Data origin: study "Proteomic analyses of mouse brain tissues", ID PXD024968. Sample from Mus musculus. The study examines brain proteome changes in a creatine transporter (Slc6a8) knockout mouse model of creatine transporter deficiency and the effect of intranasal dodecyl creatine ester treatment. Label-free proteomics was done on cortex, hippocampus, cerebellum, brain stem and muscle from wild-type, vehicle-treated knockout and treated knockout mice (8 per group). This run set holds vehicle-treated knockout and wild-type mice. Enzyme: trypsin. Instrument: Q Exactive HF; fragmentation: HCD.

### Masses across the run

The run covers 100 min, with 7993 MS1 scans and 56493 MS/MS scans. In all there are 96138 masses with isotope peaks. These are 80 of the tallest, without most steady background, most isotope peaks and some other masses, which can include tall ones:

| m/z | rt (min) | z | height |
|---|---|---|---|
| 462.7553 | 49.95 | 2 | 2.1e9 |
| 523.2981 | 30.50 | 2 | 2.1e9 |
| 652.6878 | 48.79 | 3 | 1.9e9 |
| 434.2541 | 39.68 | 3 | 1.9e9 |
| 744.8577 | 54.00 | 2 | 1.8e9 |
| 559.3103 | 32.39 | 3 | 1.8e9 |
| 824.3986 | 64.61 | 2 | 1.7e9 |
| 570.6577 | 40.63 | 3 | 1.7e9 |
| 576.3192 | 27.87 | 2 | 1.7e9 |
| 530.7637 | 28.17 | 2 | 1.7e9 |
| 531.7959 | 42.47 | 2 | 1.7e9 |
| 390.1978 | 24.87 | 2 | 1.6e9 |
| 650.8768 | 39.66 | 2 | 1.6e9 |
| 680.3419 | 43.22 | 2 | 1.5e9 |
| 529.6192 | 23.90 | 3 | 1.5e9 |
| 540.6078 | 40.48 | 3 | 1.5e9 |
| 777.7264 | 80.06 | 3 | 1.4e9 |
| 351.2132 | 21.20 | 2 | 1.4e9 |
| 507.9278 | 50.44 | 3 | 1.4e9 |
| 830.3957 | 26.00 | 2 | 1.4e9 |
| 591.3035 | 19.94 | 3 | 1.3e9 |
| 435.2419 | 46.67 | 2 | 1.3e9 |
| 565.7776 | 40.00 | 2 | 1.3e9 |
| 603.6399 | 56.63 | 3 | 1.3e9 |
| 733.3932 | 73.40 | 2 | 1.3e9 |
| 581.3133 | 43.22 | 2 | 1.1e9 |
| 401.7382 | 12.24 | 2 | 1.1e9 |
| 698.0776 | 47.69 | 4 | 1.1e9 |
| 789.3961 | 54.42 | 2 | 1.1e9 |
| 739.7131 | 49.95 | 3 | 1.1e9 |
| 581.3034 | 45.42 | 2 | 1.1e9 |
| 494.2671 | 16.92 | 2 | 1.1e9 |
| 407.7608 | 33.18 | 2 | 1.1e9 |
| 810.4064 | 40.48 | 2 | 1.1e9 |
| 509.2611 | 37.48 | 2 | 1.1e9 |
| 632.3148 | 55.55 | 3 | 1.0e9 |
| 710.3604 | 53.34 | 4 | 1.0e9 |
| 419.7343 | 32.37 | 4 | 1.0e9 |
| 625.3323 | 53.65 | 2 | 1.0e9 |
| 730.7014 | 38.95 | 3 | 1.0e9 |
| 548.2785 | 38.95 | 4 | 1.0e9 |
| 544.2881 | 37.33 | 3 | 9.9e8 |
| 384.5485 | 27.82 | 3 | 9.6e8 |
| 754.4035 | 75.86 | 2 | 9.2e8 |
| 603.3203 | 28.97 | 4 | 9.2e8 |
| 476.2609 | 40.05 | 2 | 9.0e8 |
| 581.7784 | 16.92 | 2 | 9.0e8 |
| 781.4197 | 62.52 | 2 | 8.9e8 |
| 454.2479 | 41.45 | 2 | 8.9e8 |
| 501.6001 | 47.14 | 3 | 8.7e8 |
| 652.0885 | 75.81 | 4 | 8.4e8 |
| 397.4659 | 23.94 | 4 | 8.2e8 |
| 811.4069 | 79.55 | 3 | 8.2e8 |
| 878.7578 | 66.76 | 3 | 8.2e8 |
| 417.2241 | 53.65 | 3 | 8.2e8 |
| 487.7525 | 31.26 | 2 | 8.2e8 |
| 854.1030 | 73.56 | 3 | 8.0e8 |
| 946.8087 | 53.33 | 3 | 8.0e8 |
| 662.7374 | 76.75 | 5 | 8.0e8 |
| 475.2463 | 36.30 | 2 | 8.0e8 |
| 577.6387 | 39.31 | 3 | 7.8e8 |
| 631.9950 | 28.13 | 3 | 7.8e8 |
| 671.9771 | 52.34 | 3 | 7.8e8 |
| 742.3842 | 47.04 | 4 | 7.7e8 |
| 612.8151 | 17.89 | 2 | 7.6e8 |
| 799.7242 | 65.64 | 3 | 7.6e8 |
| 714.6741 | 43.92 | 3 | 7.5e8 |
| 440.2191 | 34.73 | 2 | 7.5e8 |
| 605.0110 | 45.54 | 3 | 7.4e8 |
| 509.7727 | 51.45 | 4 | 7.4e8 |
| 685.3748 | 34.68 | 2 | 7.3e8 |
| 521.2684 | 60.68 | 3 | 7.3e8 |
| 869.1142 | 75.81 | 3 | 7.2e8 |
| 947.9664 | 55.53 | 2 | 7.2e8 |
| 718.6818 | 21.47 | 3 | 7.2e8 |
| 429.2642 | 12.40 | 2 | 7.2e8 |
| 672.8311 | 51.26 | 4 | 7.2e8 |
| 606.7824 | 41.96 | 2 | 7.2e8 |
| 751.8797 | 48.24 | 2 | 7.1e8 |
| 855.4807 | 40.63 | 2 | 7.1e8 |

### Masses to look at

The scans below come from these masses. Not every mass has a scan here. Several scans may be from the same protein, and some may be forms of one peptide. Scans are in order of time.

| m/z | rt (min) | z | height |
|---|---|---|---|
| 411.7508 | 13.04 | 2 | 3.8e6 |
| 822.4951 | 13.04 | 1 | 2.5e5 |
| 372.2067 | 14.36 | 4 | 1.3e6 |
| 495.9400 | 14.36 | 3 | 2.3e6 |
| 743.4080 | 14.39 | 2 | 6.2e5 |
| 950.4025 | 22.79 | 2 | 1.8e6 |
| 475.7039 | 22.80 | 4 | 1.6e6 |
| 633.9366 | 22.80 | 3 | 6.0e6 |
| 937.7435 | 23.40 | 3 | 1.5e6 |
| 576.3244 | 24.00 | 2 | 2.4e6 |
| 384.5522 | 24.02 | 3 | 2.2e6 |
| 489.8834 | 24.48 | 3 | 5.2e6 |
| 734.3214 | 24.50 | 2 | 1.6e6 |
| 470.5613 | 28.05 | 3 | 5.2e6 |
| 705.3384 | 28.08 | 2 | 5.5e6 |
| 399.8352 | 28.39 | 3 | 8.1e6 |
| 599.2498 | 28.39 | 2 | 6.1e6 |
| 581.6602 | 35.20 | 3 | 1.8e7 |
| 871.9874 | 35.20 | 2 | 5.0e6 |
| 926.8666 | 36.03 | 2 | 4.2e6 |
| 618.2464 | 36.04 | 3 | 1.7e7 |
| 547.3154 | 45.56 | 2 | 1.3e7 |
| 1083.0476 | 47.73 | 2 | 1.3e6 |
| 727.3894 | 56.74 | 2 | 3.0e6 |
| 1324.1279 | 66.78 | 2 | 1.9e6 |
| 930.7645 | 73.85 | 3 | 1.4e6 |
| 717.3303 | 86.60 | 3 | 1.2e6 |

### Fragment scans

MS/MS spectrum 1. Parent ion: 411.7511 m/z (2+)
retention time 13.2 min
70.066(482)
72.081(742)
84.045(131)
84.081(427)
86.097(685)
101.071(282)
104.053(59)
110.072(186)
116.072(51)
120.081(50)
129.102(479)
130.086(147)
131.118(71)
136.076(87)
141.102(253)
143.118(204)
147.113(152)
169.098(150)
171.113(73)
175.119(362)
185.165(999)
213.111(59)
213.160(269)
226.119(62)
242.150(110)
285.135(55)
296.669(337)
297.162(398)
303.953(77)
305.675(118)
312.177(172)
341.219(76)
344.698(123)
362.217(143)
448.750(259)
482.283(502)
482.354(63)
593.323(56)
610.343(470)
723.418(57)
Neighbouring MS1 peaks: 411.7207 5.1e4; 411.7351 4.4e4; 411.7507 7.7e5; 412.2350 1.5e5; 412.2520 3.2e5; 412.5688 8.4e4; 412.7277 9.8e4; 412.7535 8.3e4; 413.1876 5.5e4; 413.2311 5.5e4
Peptide call: VLQAVHR [0.99]
Source protein: Reticulon-2 (Rtn2, O70622)
Annotated peaks:
m/z 175.119: y1+ +R
m/z 312.177: y2+ +H
m/z 482.283: y4+ +AV
m/z 610.343: y5+ +Q
m/z 305.675: y5++
m/z 362.217: y6++ +L
m/z 213.160: b2+ +VL
m/z 341.219: b3+ +Q
m/z 297.162: y5-NH3++
m/z 185.165: a2+
m/z 143.118: AV-CO internal
m/z 171.113: AV internal
m/z 242.150: LQ internal
m/z 72.081: V immonium
m/z 84.045: Q-NH3 immonium
m/z 86.097: L/I immonium
m/z 101.071: Q immonium
m/z 110.072: H immonium

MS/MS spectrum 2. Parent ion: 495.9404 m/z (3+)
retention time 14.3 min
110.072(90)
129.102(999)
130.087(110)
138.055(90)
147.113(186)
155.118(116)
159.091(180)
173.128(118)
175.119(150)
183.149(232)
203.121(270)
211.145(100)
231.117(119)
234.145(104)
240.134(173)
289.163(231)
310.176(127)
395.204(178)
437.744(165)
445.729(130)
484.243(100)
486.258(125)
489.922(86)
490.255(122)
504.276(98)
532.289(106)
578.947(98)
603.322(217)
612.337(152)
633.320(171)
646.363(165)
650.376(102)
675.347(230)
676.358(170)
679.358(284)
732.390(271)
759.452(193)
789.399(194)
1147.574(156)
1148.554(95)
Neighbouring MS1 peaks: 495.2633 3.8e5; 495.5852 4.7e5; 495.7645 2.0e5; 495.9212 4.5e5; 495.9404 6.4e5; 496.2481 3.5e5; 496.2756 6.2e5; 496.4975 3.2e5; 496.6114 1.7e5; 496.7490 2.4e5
Peptide call: KPISADAKEVHYK [0.99]
Source protein: Four and a half LIM domains protein 1 (Fhl1, P97447)
Annotated peaks:
m/z 147.113: y1+ +K
m/z 310.176: y2+ +Y
m/z 675.347: y5+ +EVH
m/z 437.744: y7++ +AK
m/z 1147.574: y10+ +SAD
m/z 679.358: y12++ +PI
m/z 612.337: b6+
m/z 129.102: y1-H2O+
m/z 130.087: y1-NH3+
m/z 484.243: PISAD internal
m/z 110.072: H immonium

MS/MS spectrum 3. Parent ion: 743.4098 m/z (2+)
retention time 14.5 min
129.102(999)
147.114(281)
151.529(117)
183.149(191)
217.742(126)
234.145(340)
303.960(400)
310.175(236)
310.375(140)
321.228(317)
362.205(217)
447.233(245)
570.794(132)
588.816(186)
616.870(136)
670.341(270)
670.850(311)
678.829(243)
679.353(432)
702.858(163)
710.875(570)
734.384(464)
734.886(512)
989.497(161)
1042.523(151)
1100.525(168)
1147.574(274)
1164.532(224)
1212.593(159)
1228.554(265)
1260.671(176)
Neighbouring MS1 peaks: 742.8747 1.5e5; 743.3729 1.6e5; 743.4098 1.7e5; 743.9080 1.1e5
The same neutral mass as scan 2, at another charge and at about the same time. The peaks in common include scan 2's y1+, y2+, y10+ and y12++.
Peptide call: KPISADAKEVHYK [0.99]
Source protein: Four and a half LIM domains protein 1 (Fhl1, P97447)
Annotated peaks:
m/z 147.114: y1+ +K
m/z 310.175: y2+ +Y
m/z 447.233: y3+ +H
m/z 989.497: y8+
m/z 1147.574: y10+ +SA
m/z 1260.671: y11+ +I
m/z 679.353: y12++ +P
m/z 588.816: b11++
m/z 670.341: b12++ +Y
m/z 129.102: y1-H2O+
m/z 1042.523: y9-H2O+
m/z 670.850: y12-NH3++
m/z 321.228: b3-H2O+
m/z 734.886: precursor-NH3++

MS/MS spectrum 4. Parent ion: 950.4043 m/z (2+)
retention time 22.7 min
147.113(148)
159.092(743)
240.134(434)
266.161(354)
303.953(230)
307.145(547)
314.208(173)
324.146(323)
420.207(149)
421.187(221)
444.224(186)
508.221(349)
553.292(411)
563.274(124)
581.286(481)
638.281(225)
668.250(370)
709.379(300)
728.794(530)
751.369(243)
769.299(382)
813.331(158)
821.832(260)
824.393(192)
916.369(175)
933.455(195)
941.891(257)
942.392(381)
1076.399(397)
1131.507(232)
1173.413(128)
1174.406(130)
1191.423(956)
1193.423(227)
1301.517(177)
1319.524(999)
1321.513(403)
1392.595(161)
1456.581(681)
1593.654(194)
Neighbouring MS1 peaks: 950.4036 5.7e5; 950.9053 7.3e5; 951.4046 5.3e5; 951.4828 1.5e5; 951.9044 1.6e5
Peptide call: GTVWHKDC(cam)FTC(cam)SNC(cam)K [0.99]
Source protein: Four and a half LIM domains protein 1 (Fhl1, P97447)
Annotated peaks:
m/z 147.113: y1+ +K
m/z 307.145: y2+ +C(cam)
m/z 421.187: y3+ +N
m/z 508.221: y4+ +S
m/z 668.250: y5+ +C(cam)
m/z 769.299: y6+ +T
m/z 916.369: y7+ +F
m/z 1076.399: y8+ +C(cam)
m/z 1191.423: y9+ +D
m/z 1319.524: y10+ +K
m/z 1456.581: y11+ +H
m/z 728.794: y11++
m/z 821.832: y12++ +W
m/z 444.224: b4+
m/z 581.286: b5+ +H
m/z 709.379: b6+ +K
m/z 1131.507: b9+ +DC(cam)F
m/z 1392.595: b11+ +TC(cam)
m/z 1593.654: b13+ +SN
m/z 1173.413: y9-H2O+
m/z 1174.406: y9-NH3+
m/z 1301.517: y10-H2O+
m/z 813.331: y12-NH3++
m/z 240.134: b3-H2O+
m/z 563.274: b5-H2O+
m/z 553.292: a5+
m/z 941.891: precursor-NH3++
m/z 266.161: HK internal
m/z 324.146: WH internal
m/z 159.092: W immonium
m/z 942.392: precursor-NH3++ isotope

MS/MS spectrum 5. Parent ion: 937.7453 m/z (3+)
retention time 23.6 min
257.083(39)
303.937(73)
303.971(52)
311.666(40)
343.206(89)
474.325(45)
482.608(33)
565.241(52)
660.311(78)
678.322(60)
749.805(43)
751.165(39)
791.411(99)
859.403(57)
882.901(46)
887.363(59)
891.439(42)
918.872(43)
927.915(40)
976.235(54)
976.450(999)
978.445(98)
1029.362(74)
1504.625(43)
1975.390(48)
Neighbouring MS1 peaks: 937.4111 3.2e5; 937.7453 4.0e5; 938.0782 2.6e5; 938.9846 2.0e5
Peptide call: unknown

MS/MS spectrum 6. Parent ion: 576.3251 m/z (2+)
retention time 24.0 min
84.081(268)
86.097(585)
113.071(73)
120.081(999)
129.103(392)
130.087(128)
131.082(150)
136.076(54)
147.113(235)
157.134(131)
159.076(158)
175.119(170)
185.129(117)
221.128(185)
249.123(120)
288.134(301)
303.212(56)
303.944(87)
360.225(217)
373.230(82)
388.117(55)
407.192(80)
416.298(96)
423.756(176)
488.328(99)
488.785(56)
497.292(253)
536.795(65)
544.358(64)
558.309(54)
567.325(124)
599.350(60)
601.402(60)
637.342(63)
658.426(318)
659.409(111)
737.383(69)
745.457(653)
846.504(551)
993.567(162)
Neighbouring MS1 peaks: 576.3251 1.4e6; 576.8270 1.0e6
Peptide call: GTFTSGLKGGVK [0.99]
Source protein: Succinate--CoA ligase [ADP-forming] subunit beta, mitochondrial (Sucla2, Q9Z2I9)
Annotated peaks:
m/z 147.113: y1+ +K
m/z 360.225: y4+ +GGV
m/z 488.328: y5+ +K
m/z 601.402: y6+ +L
m/z 658.426: y7+ +G
m/z 745.457: y8+ +S
m/z 373.230: y8++
m/z 846.504: y9+ +T
m/z 423.756: y9++
m/z 993.567: y10+ +F
m/z 497.292: y10++
m/z 159.076: b2+ +GT
m/z 407.192: b4+ +FT
m/z 129.103: y1-H2O+
m/z 130.087: y1-NH3+
m/z 488.785: y10-NH3++
m/z 288.134: b3-H2O+
m/z 131.082: a2+
m/z 567.325: precursor-H2O++
m/z 221.128: TF-CO internal
m/z 249.123: TF internal
m/z 84.081: K-NH3 immonium
m/z 86.097: L/I immonium
m/z 120.081: F immonium

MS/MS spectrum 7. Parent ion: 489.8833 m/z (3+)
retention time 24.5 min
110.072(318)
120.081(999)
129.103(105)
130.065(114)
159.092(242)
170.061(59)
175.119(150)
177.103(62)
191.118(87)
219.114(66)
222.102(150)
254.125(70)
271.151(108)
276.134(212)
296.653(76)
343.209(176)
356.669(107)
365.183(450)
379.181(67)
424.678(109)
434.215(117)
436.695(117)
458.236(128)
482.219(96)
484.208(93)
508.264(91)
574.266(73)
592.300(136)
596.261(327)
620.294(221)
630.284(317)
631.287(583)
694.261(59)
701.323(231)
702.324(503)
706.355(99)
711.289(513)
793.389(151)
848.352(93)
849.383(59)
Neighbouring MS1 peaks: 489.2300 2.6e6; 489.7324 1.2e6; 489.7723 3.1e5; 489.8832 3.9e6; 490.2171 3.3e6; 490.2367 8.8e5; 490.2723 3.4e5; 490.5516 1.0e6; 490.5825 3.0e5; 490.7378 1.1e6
Peptide call: NRYWHDNC(cam)FR [0.99]
Source protein: Four and a half LIM domains protein 1 (Fhl1, P97447)
Annotated peaks:
m/z 175.119: y1+ +R
m/z 482.219: y3+ +C(cam)F
m/z 596.261: y4+ +N
m/z 711.289: y5+ +D
m/z 848.352: y6+ +H
m/z 424.678: y6++
m/z 271.151: b2+ +NR
m/z 434.215: b3+ +Y
m/z 620.294: b4+ +W
m/z 379.181: b5++ +H
m/z 436.695: b6++ +D
m/z 694.261: y5-NH3+
m/z 254.125: b2-NH3+
m/z 592.300: a4+
m/z 484.208: precursor-NH3+++
m/z 110.072: H immonium
m/z 120.081: F immonium
m/z 159.092: W immonium

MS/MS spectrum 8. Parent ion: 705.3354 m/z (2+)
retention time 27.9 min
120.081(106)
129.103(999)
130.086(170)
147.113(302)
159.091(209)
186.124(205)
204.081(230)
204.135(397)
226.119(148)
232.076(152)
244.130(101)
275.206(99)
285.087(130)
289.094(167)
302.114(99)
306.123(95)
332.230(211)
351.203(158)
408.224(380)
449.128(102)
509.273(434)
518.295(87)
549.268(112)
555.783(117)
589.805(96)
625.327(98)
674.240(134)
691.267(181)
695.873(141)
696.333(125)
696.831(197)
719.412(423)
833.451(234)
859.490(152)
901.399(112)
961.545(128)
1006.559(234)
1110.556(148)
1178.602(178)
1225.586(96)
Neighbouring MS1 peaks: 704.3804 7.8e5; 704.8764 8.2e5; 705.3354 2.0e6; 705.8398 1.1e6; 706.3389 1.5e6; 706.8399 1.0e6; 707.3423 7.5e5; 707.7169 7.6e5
Peptide call: C(cam)AGC(cam)KNPITGFGK [0.99]
Source protein: Four and a half LIM domains protein 1 (Fhl1, P97447)
Annotated peaks:
m/z 147.113: y1+ +K
m/z 204.135: y2+ +G
m/z 351.203: y3+ +F
m/z 408.224: y4+ +G
m/z 509.273: y5+ +T
m/z 719.412: y7+ +PI
m/z 833.451: y8+ +N
m/z 961.545: y9+ +K
m/z 1178.602: y11+ +GC(cam)
m/z 589.805: y11++
m/z 625.327: y12++ +A
m/z 232.076: b2+ +C(cam)A
m/z 289.094: b3+ +G
m/z 449.128: b4+ +C(cam)
m/z 691.267: b6+ +KN
m/z 901.399: b8+ +PI
m/z 129.103: y1-H2O+
m/z 130.086: y1-NH3+
m/z 186.124: y2-H2O+
m/z 674.240: b6-NH3+
m/z 204.081: a2+
m/z 696.333: precursor-H2O++
m/z 696.831: precursor-NH3++
m/z 120.081: F immonium
Likely interfering peptide: ASDKFDIIADGKK, 2+, precursor 704.38. Ions: y2+ 275.206, y3+ 332.230, y5+ 518.295, b5+ 549.268, y8+ 859.490, y9+ 1006.559

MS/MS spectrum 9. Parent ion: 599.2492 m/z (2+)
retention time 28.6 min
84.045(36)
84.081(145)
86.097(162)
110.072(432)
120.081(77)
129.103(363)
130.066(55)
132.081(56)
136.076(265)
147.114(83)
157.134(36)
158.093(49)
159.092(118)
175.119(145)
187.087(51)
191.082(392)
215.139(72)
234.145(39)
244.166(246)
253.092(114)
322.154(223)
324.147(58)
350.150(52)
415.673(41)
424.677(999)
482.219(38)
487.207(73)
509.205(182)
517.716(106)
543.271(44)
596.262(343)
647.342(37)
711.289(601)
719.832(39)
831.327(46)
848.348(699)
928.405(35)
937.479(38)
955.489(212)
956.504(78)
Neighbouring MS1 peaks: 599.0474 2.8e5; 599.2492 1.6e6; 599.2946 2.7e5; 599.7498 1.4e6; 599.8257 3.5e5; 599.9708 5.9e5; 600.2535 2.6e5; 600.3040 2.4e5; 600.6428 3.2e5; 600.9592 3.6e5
Relative to scan 7, this peptide measures about 270.14 Da lighter. Shared peaks include scan 7's y1+, y3+, y4+, y5+, y6+ and y6++. Moved by the same mass: that scan's b4+ to 350.150 (b2+ here).
Peptide call: YWHDNC(cam)FR [0.99]
Source protein: Four and a half LIM domains protein 1 (Fhl1, P97447)
Annotated peaks:
m/z 175.119: y1+ +R
m/z 482.219: y3+ +C(cam)F
m/z 596.262: y4+ +N
m/z 711.289: y5+ +D
m/z 848.348: y6+ +H
m/z 424.677: y6++
m/z 517.716: y7++ +W
m/z 350.150: b2+ +YW
m/z 487.207: b3+ +H
m/z 158.093: y1-NH3+
m/z 831.327: y6-NH3+
m/z 415.673: y6-H2O++
m/z 509.205: y7-NH3++
m/z 322.154: a2+
m/z 253.092: HD internal
m/z 324.147: WH internal
m/z 110.072: H immonium
m/z 120.081: F immonium
m/z 136.076: Y immonium
m/z 159.092: W immonium

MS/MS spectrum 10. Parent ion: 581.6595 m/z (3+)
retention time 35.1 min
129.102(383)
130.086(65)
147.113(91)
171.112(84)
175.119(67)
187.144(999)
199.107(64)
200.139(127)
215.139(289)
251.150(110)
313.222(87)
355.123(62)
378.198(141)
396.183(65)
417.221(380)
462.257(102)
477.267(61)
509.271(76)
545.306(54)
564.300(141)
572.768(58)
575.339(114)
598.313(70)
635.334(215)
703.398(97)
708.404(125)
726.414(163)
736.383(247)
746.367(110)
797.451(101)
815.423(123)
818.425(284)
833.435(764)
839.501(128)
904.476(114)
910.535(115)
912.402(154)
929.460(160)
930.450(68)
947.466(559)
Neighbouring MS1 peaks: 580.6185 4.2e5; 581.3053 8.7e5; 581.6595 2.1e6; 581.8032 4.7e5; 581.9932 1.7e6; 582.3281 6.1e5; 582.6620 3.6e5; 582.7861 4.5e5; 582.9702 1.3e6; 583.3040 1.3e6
Peptide call: AKIPGTGTLAPTASVSGSK [0.99]
Source protein: Reticulon-2 (Rtn2, O70622)
Annotated peaks:
m/z 147.113: y1+ +K
m/z 378.198: y4+ +SGS
m/z 477.267: y5+ +V
m/z 564.300: y6+ +S
m/z 635.334: y7+ +A
m/z 736.383: y8+ +T
m/z 833.435: y9+ +P
m/z 417.221: y9++
m/z 904.476: y10+ +A
m/z 200.139: b2+ +AK
m/z 313.222: b3+ +I
m/z 726.414: b8+
m/z 839.501: b9+ +L
m/z 910.535: b10+ +A
m/z 129.102: y1-H2O+
m/z 130.086: y1-NH3+
m/z 815.423: y9-H2O+
m/z 708.404: b8-H2O+
m/z 171.112: PT-CO internal
m/z 187.144: TL-CO internal
m/z 199.107: PT internal
m/z 215.139: TL internal

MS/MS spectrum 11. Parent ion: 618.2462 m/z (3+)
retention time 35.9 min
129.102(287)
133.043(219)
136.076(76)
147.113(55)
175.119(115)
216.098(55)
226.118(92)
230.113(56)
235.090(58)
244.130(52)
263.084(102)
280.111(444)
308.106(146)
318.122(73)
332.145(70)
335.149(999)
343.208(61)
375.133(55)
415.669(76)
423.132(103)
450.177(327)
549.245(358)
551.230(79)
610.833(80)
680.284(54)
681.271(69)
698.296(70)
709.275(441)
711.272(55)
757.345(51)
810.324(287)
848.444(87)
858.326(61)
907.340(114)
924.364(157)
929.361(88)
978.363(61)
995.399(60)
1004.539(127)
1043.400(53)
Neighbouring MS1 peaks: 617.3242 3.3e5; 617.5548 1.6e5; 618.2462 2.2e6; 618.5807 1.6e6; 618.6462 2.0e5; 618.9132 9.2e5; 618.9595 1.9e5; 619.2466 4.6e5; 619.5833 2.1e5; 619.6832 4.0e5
Peptide call: C(cam)FDKFC(cam)ANTC(cam)VDC(cam)R [0.99]
Source protein: Four and a half LIM domains protein 1 (Fhl1, P97447)
Annotated peaks:
m/z 175.119: y1+ +R
m/z 335.149: y2+ +C(cam)
m/z 450.177: y3+ +D
m/z 549.245: y4+ +V
m/z 709.275: y5+ +C(cam)
m/z 810.324: y6+ +T
m/z 924.364: y7+ +N
m/z 995.399: y8+ +A
m/z 308.106: b2+ +C(cam)F
m/z 423.132: b3+ +D
m/z 551.230: b4+ +K
m/z 698.296: b5+ +F
m/z 858.326: b6+ +C(cam)
m/z 929.361: b7+ +A
m/z 1043.400: b8+ +N
m/z 318.122: y2-NH3+
m/z 907.340: y7-NH3+
m/z 680.284: b5-H2O+
m/z 681.271: b5-NH3+
m/z 133.043: a1+
m/z 280.111: a2+
m/z 216.098: NT internal
m/z 244.130: DK internal
m/z 375.133: C(cam)VD internal

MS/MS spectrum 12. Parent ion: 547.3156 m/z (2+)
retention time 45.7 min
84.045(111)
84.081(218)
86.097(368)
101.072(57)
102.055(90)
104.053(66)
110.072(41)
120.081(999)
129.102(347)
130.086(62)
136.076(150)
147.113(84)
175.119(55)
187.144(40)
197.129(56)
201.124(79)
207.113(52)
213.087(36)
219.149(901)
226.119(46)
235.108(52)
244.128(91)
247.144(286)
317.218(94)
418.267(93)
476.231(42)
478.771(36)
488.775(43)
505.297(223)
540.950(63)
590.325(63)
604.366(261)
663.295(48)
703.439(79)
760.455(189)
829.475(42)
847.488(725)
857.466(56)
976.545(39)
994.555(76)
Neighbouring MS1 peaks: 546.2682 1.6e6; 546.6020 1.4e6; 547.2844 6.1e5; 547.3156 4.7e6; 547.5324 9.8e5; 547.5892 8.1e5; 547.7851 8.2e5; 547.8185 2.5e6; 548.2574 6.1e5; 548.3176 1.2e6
Peptide call: VFSGVVSTGLK [0.99]
Source protein: Elongation factor 2 (Eef2, P58252)
Annotated peaks:
m/z 147.113: y1+ +K
m/z 317.218: y3+ +GL
m/z 418.267: y4+ +T
m/z 505.297: y5+ +S
m/z 604.366: y6+ +V
m/z 703.439: y7+ +V
m/z 760.455: y8+ +G
m/z 847.488: y9+ +S
m/z 994.555: y10+ +F
m/z 247.144: b2+ +VF
m/z 129.102: y1-H2O+
m/z 130.086: y1-NH3+
m/z 829.475: y9-H2O+
m/z 976.545: y10-H2O+
m/z 488.775: y10-H2O++
m/z 219.149: a2+
m/z 207.113: FS-CO internal
m/z 226.119: SGV-H2O internal
m/z 235.108: FS internal
m/z 244.128: SGV internal
m/z 84.081: K-NH3 immonium
m/z 86.097: L/I immonium
m/z 120.081: F immonium

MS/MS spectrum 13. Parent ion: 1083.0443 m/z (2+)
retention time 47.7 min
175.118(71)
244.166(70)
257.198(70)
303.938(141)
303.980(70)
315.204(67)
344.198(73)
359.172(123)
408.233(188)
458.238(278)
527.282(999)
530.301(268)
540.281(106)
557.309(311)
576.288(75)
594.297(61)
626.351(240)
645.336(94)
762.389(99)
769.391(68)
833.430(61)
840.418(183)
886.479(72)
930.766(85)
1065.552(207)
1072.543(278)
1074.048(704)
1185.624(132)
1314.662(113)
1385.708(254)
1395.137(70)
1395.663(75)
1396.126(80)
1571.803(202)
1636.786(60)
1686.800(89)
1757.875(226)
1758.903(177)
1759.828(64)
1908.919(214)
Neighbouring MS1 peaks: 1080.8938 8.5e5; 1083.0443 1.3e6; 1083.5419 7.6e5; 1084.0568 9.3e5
Peptide call: KKHADS(fo)AAELAEQIDNLQR [0.35]
Source protein: Myosin-3 (Myh3, P13541), if the peptide is right
Annotated peaks:
m/z 175.118: y1+ +R
m/z 530.301: y4+ +NLQ
m/z 645.336: y5+ +D
m/z 886.479: y7+ +QI
m/z 1908.919: y17+
m/z 257.198: b2+ +KK
m/z 540.281: b10++
m/z 1074.048: precursor-H2O++

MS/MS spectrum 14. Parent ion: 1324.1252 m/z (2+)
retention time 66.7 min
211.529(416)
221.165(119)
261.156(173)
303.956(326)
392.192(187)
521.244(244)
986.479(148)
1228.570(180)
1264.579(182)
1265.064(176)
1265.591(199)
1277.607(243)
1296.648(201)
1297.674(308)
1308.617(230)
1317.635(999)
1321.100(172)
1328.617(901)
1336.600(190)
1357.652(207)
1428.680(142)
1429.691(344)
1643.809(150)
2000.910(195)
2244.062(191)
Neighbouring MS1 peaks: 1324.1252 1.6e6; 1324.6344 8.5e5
Peptide call: ERIEAQNQPFDAKTYC(cam)FVVDSK picked at isotope +2 [0.30]; or MAQASGMDPLVDIEDERPKWDNK picked at isotope +2 [0.20]
More than one sequence is compatible with the scan.
Source protein: Myosin-3 (Myh3, P13541), if the peptide is right
Annotated peaks under the best match:
m/z 1317.635: y11+
m/z 1328.617: b11+

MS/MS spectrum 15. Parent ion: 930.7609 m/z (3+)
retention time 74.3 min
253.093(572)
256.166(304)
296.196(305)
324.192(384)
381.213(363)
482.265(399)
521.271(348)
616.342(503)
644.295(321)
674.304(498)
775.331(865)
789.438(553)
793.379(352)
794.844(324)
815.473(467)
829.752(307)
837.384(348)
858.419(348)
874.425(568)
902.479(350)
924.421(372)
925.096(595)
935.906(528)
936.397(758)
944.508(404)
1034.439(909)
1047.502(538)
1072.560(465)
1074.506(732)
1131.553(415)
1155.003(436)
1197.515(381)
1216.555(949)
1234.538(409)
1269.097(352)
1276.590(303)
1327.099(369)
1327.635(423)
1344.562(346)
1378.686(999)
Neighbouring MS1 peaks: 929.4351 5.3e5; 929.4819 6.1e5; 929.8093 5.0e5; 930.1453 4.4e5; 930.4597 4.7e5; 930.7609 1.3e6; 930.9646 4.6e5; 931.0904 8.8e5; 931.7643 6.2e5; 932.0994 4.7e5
Peptide call: (pyro)-QVIGTGSFFPKGEDFYC(cam)VTC(cam)HETK [0.90]
Source protein: Four and a half LIM domains protein 1 (Fhl1, P97447)
Annotated peaks:
m/z 674.304: y5+
m/z 775.331: y6+ +T
m/z 874.425: y7+ +V
m/z 1034.439: y8+ +C(cam)
m/z 1197.515: y9+ +Y
m/z 1344.562: y10+ +F
m/z 935.906: y15++
m/z 1155.003: y19++
m/z 324.192: b3+ +(pyro)-QVI
m/z 381.213: b4+ +G
m/z 482.265: b5+ +T
m/z 521.271: b6-H2O+
m/z 296.196: a3+
m/z 925.096: precursor-NH3+++

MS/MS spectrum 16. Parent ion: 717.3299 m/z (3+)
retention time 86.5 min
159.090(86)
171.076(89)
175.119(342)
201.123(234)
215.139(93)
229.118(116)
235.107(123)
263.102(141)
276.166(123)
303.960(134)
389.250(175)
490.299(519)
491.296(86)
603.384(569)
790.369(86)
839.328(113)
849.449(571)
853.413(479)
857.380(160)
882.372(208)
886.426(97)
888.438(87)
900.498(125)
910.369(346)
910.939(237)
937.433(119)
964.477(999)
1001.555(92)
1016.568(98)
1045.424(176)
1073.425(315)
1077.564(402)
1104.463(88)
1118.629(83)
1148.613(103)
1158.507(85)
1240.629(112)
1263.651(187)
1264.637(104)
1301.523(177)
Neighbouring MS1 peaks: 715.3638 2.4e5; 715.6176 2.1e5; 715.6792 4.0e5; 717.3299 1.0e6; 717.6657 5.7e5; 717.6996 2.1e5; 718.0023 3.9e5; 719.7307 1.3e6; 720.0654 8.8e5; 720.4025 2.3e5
Peptide call: GDGTNPFQAYLDMDLTLTR with a sodium ion in place of a proton (+21.982 Da) (unlocalised) [0.90]
Source protein: Reticulon-2 (Rtn2, O70622)
Annotated peaks:
m/z 175.119: y1+ +R
m/z 276.166: y2+ +T
m/z 389.250: y3+ +L
m/z 490.299: y4+ +T
m/z 603.384: y5+ +L
m/z 849.449: y7+ +MD
m/z 964.477: y8+ +D
m/z 1077.564: y9+ +L
m/z 1240.629: y10+ +Y
m/z 839.328: b8+
m/z 910.369: b9+ +A
m/z 1073.425: b10+ +Y
m/z 1301.523: b12+ +LD
m/z 882.372: a9+
m/z 201.123: LD-CO internal
m/z 215.139: LT internal
m/z 229.118: LD internal
m/z 235.107: AY internal

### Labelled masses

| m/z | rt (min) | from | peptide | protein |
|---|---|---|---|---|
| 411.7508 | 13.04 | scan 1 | VLQAVHR | Rtn2 |
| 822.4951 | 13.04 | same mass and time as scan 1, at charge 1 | VLQAVHR | Rtn2 |
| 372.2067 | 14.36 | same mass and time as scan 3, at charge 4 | KPISADAKEVHYK | Fhl1 |
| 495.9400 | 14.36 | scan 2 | KPISADAKEVHYK | Fhl1 |
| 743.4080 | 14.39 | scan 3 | KPISADAKEVHYK | Fhl1 |
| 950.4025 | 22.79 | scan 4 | GTVWHKDC(cam)FTC(cam)SNC(cam)K | Fhl1 |
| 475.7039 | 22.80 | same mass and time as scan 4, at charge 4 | GTVWHKDC(cam)FTC(cam)SNC(cam)K | Fhl1 |
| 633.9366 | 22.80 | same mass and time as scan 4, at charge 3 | GTVWHKDC(cam)FTC(cam)SNC(cam)K | Fhl1 |
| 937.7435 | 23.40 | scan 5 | not assigned | - |
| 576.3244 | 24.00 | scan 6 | GTFTSGLKGGVK | Sucla2 |
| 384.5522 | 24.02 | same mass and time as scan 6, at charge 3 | GTFTSGLKGGVK | Sucla2 |
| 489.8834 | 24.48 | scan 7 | NRYWHDNC(cam)FR | Fhl1 |
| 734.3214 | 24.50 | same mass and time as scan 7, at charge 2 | NRYWHDNC(cam)FR | Fhl1 |
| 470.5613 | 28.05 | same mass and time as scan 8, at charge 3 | C(cam)AGC(cam)KNPITGFGK | Fhl1 |
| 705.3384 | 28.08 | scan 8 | C(cam)AGC(cam)KNPITGFGK | Fhl1 |
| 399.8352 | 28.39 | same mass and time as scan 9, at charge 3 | YWHDNC(cam)FR | Fhl1 |
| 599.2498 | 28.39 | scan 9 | YWHDNC(cam)FR | Fhl1 |
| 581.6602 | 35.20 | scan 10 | AKIPGTGTLAPTASVSGSK | Rtn2 |
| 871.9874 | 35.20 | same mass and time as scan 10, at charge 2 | AKIPGTGTLAPTASVSGSK | Rtn2 |
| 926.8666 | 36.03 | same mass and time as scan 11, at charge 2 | C(cam)FDKFC(cam)ANTC(cam)VDC(cam)R | Fhl1 |
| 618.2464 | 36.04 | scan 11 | C(cam)FDKFC(cam)ANTC(cam)VDC(cam)R | Fhl1 |
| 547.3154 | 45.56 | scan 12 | VFSGVVSTGLK | Eef2 |
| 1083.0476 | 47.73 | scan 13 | KKHADS(fo)AAELAEQIDNLQR (only a guess) | Myh3, if the peptide is right |
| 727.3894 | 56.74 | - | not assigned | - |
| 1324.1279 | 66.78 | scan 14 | ERIEAQNQPFDAKTYC(cam)FVVDSK picked at isotope +2 (only a guess) | Myh3, if the peptide is right |
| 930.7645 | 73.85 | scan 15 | (pyro)-QVIGTGSFFPKGEDFYC(cam)VTC(cam)HETK | Fhl1 |
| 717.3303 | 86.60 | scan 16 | GDGTNPFQAYLDMDLTLTR, carrying a sodium ion in place of a proton (+21.982 Da) at an undetermined site | Rtn2 |

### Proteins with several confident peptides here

- Scans 1, 10 and 16: 3 peptides of Reticulon-2 (Rtn2, O70622). These scans cover residues 327-352 and 449-467 of its 471 residues.
- Scans 2, 3, 4, 7, 8, 9, 11 and 15: 7 peptides of Four and a half LIM domains protein 1 (Fhl1, P97447). These scans cover residues 31-67, 119-157 and 221-233 of its 280 residues.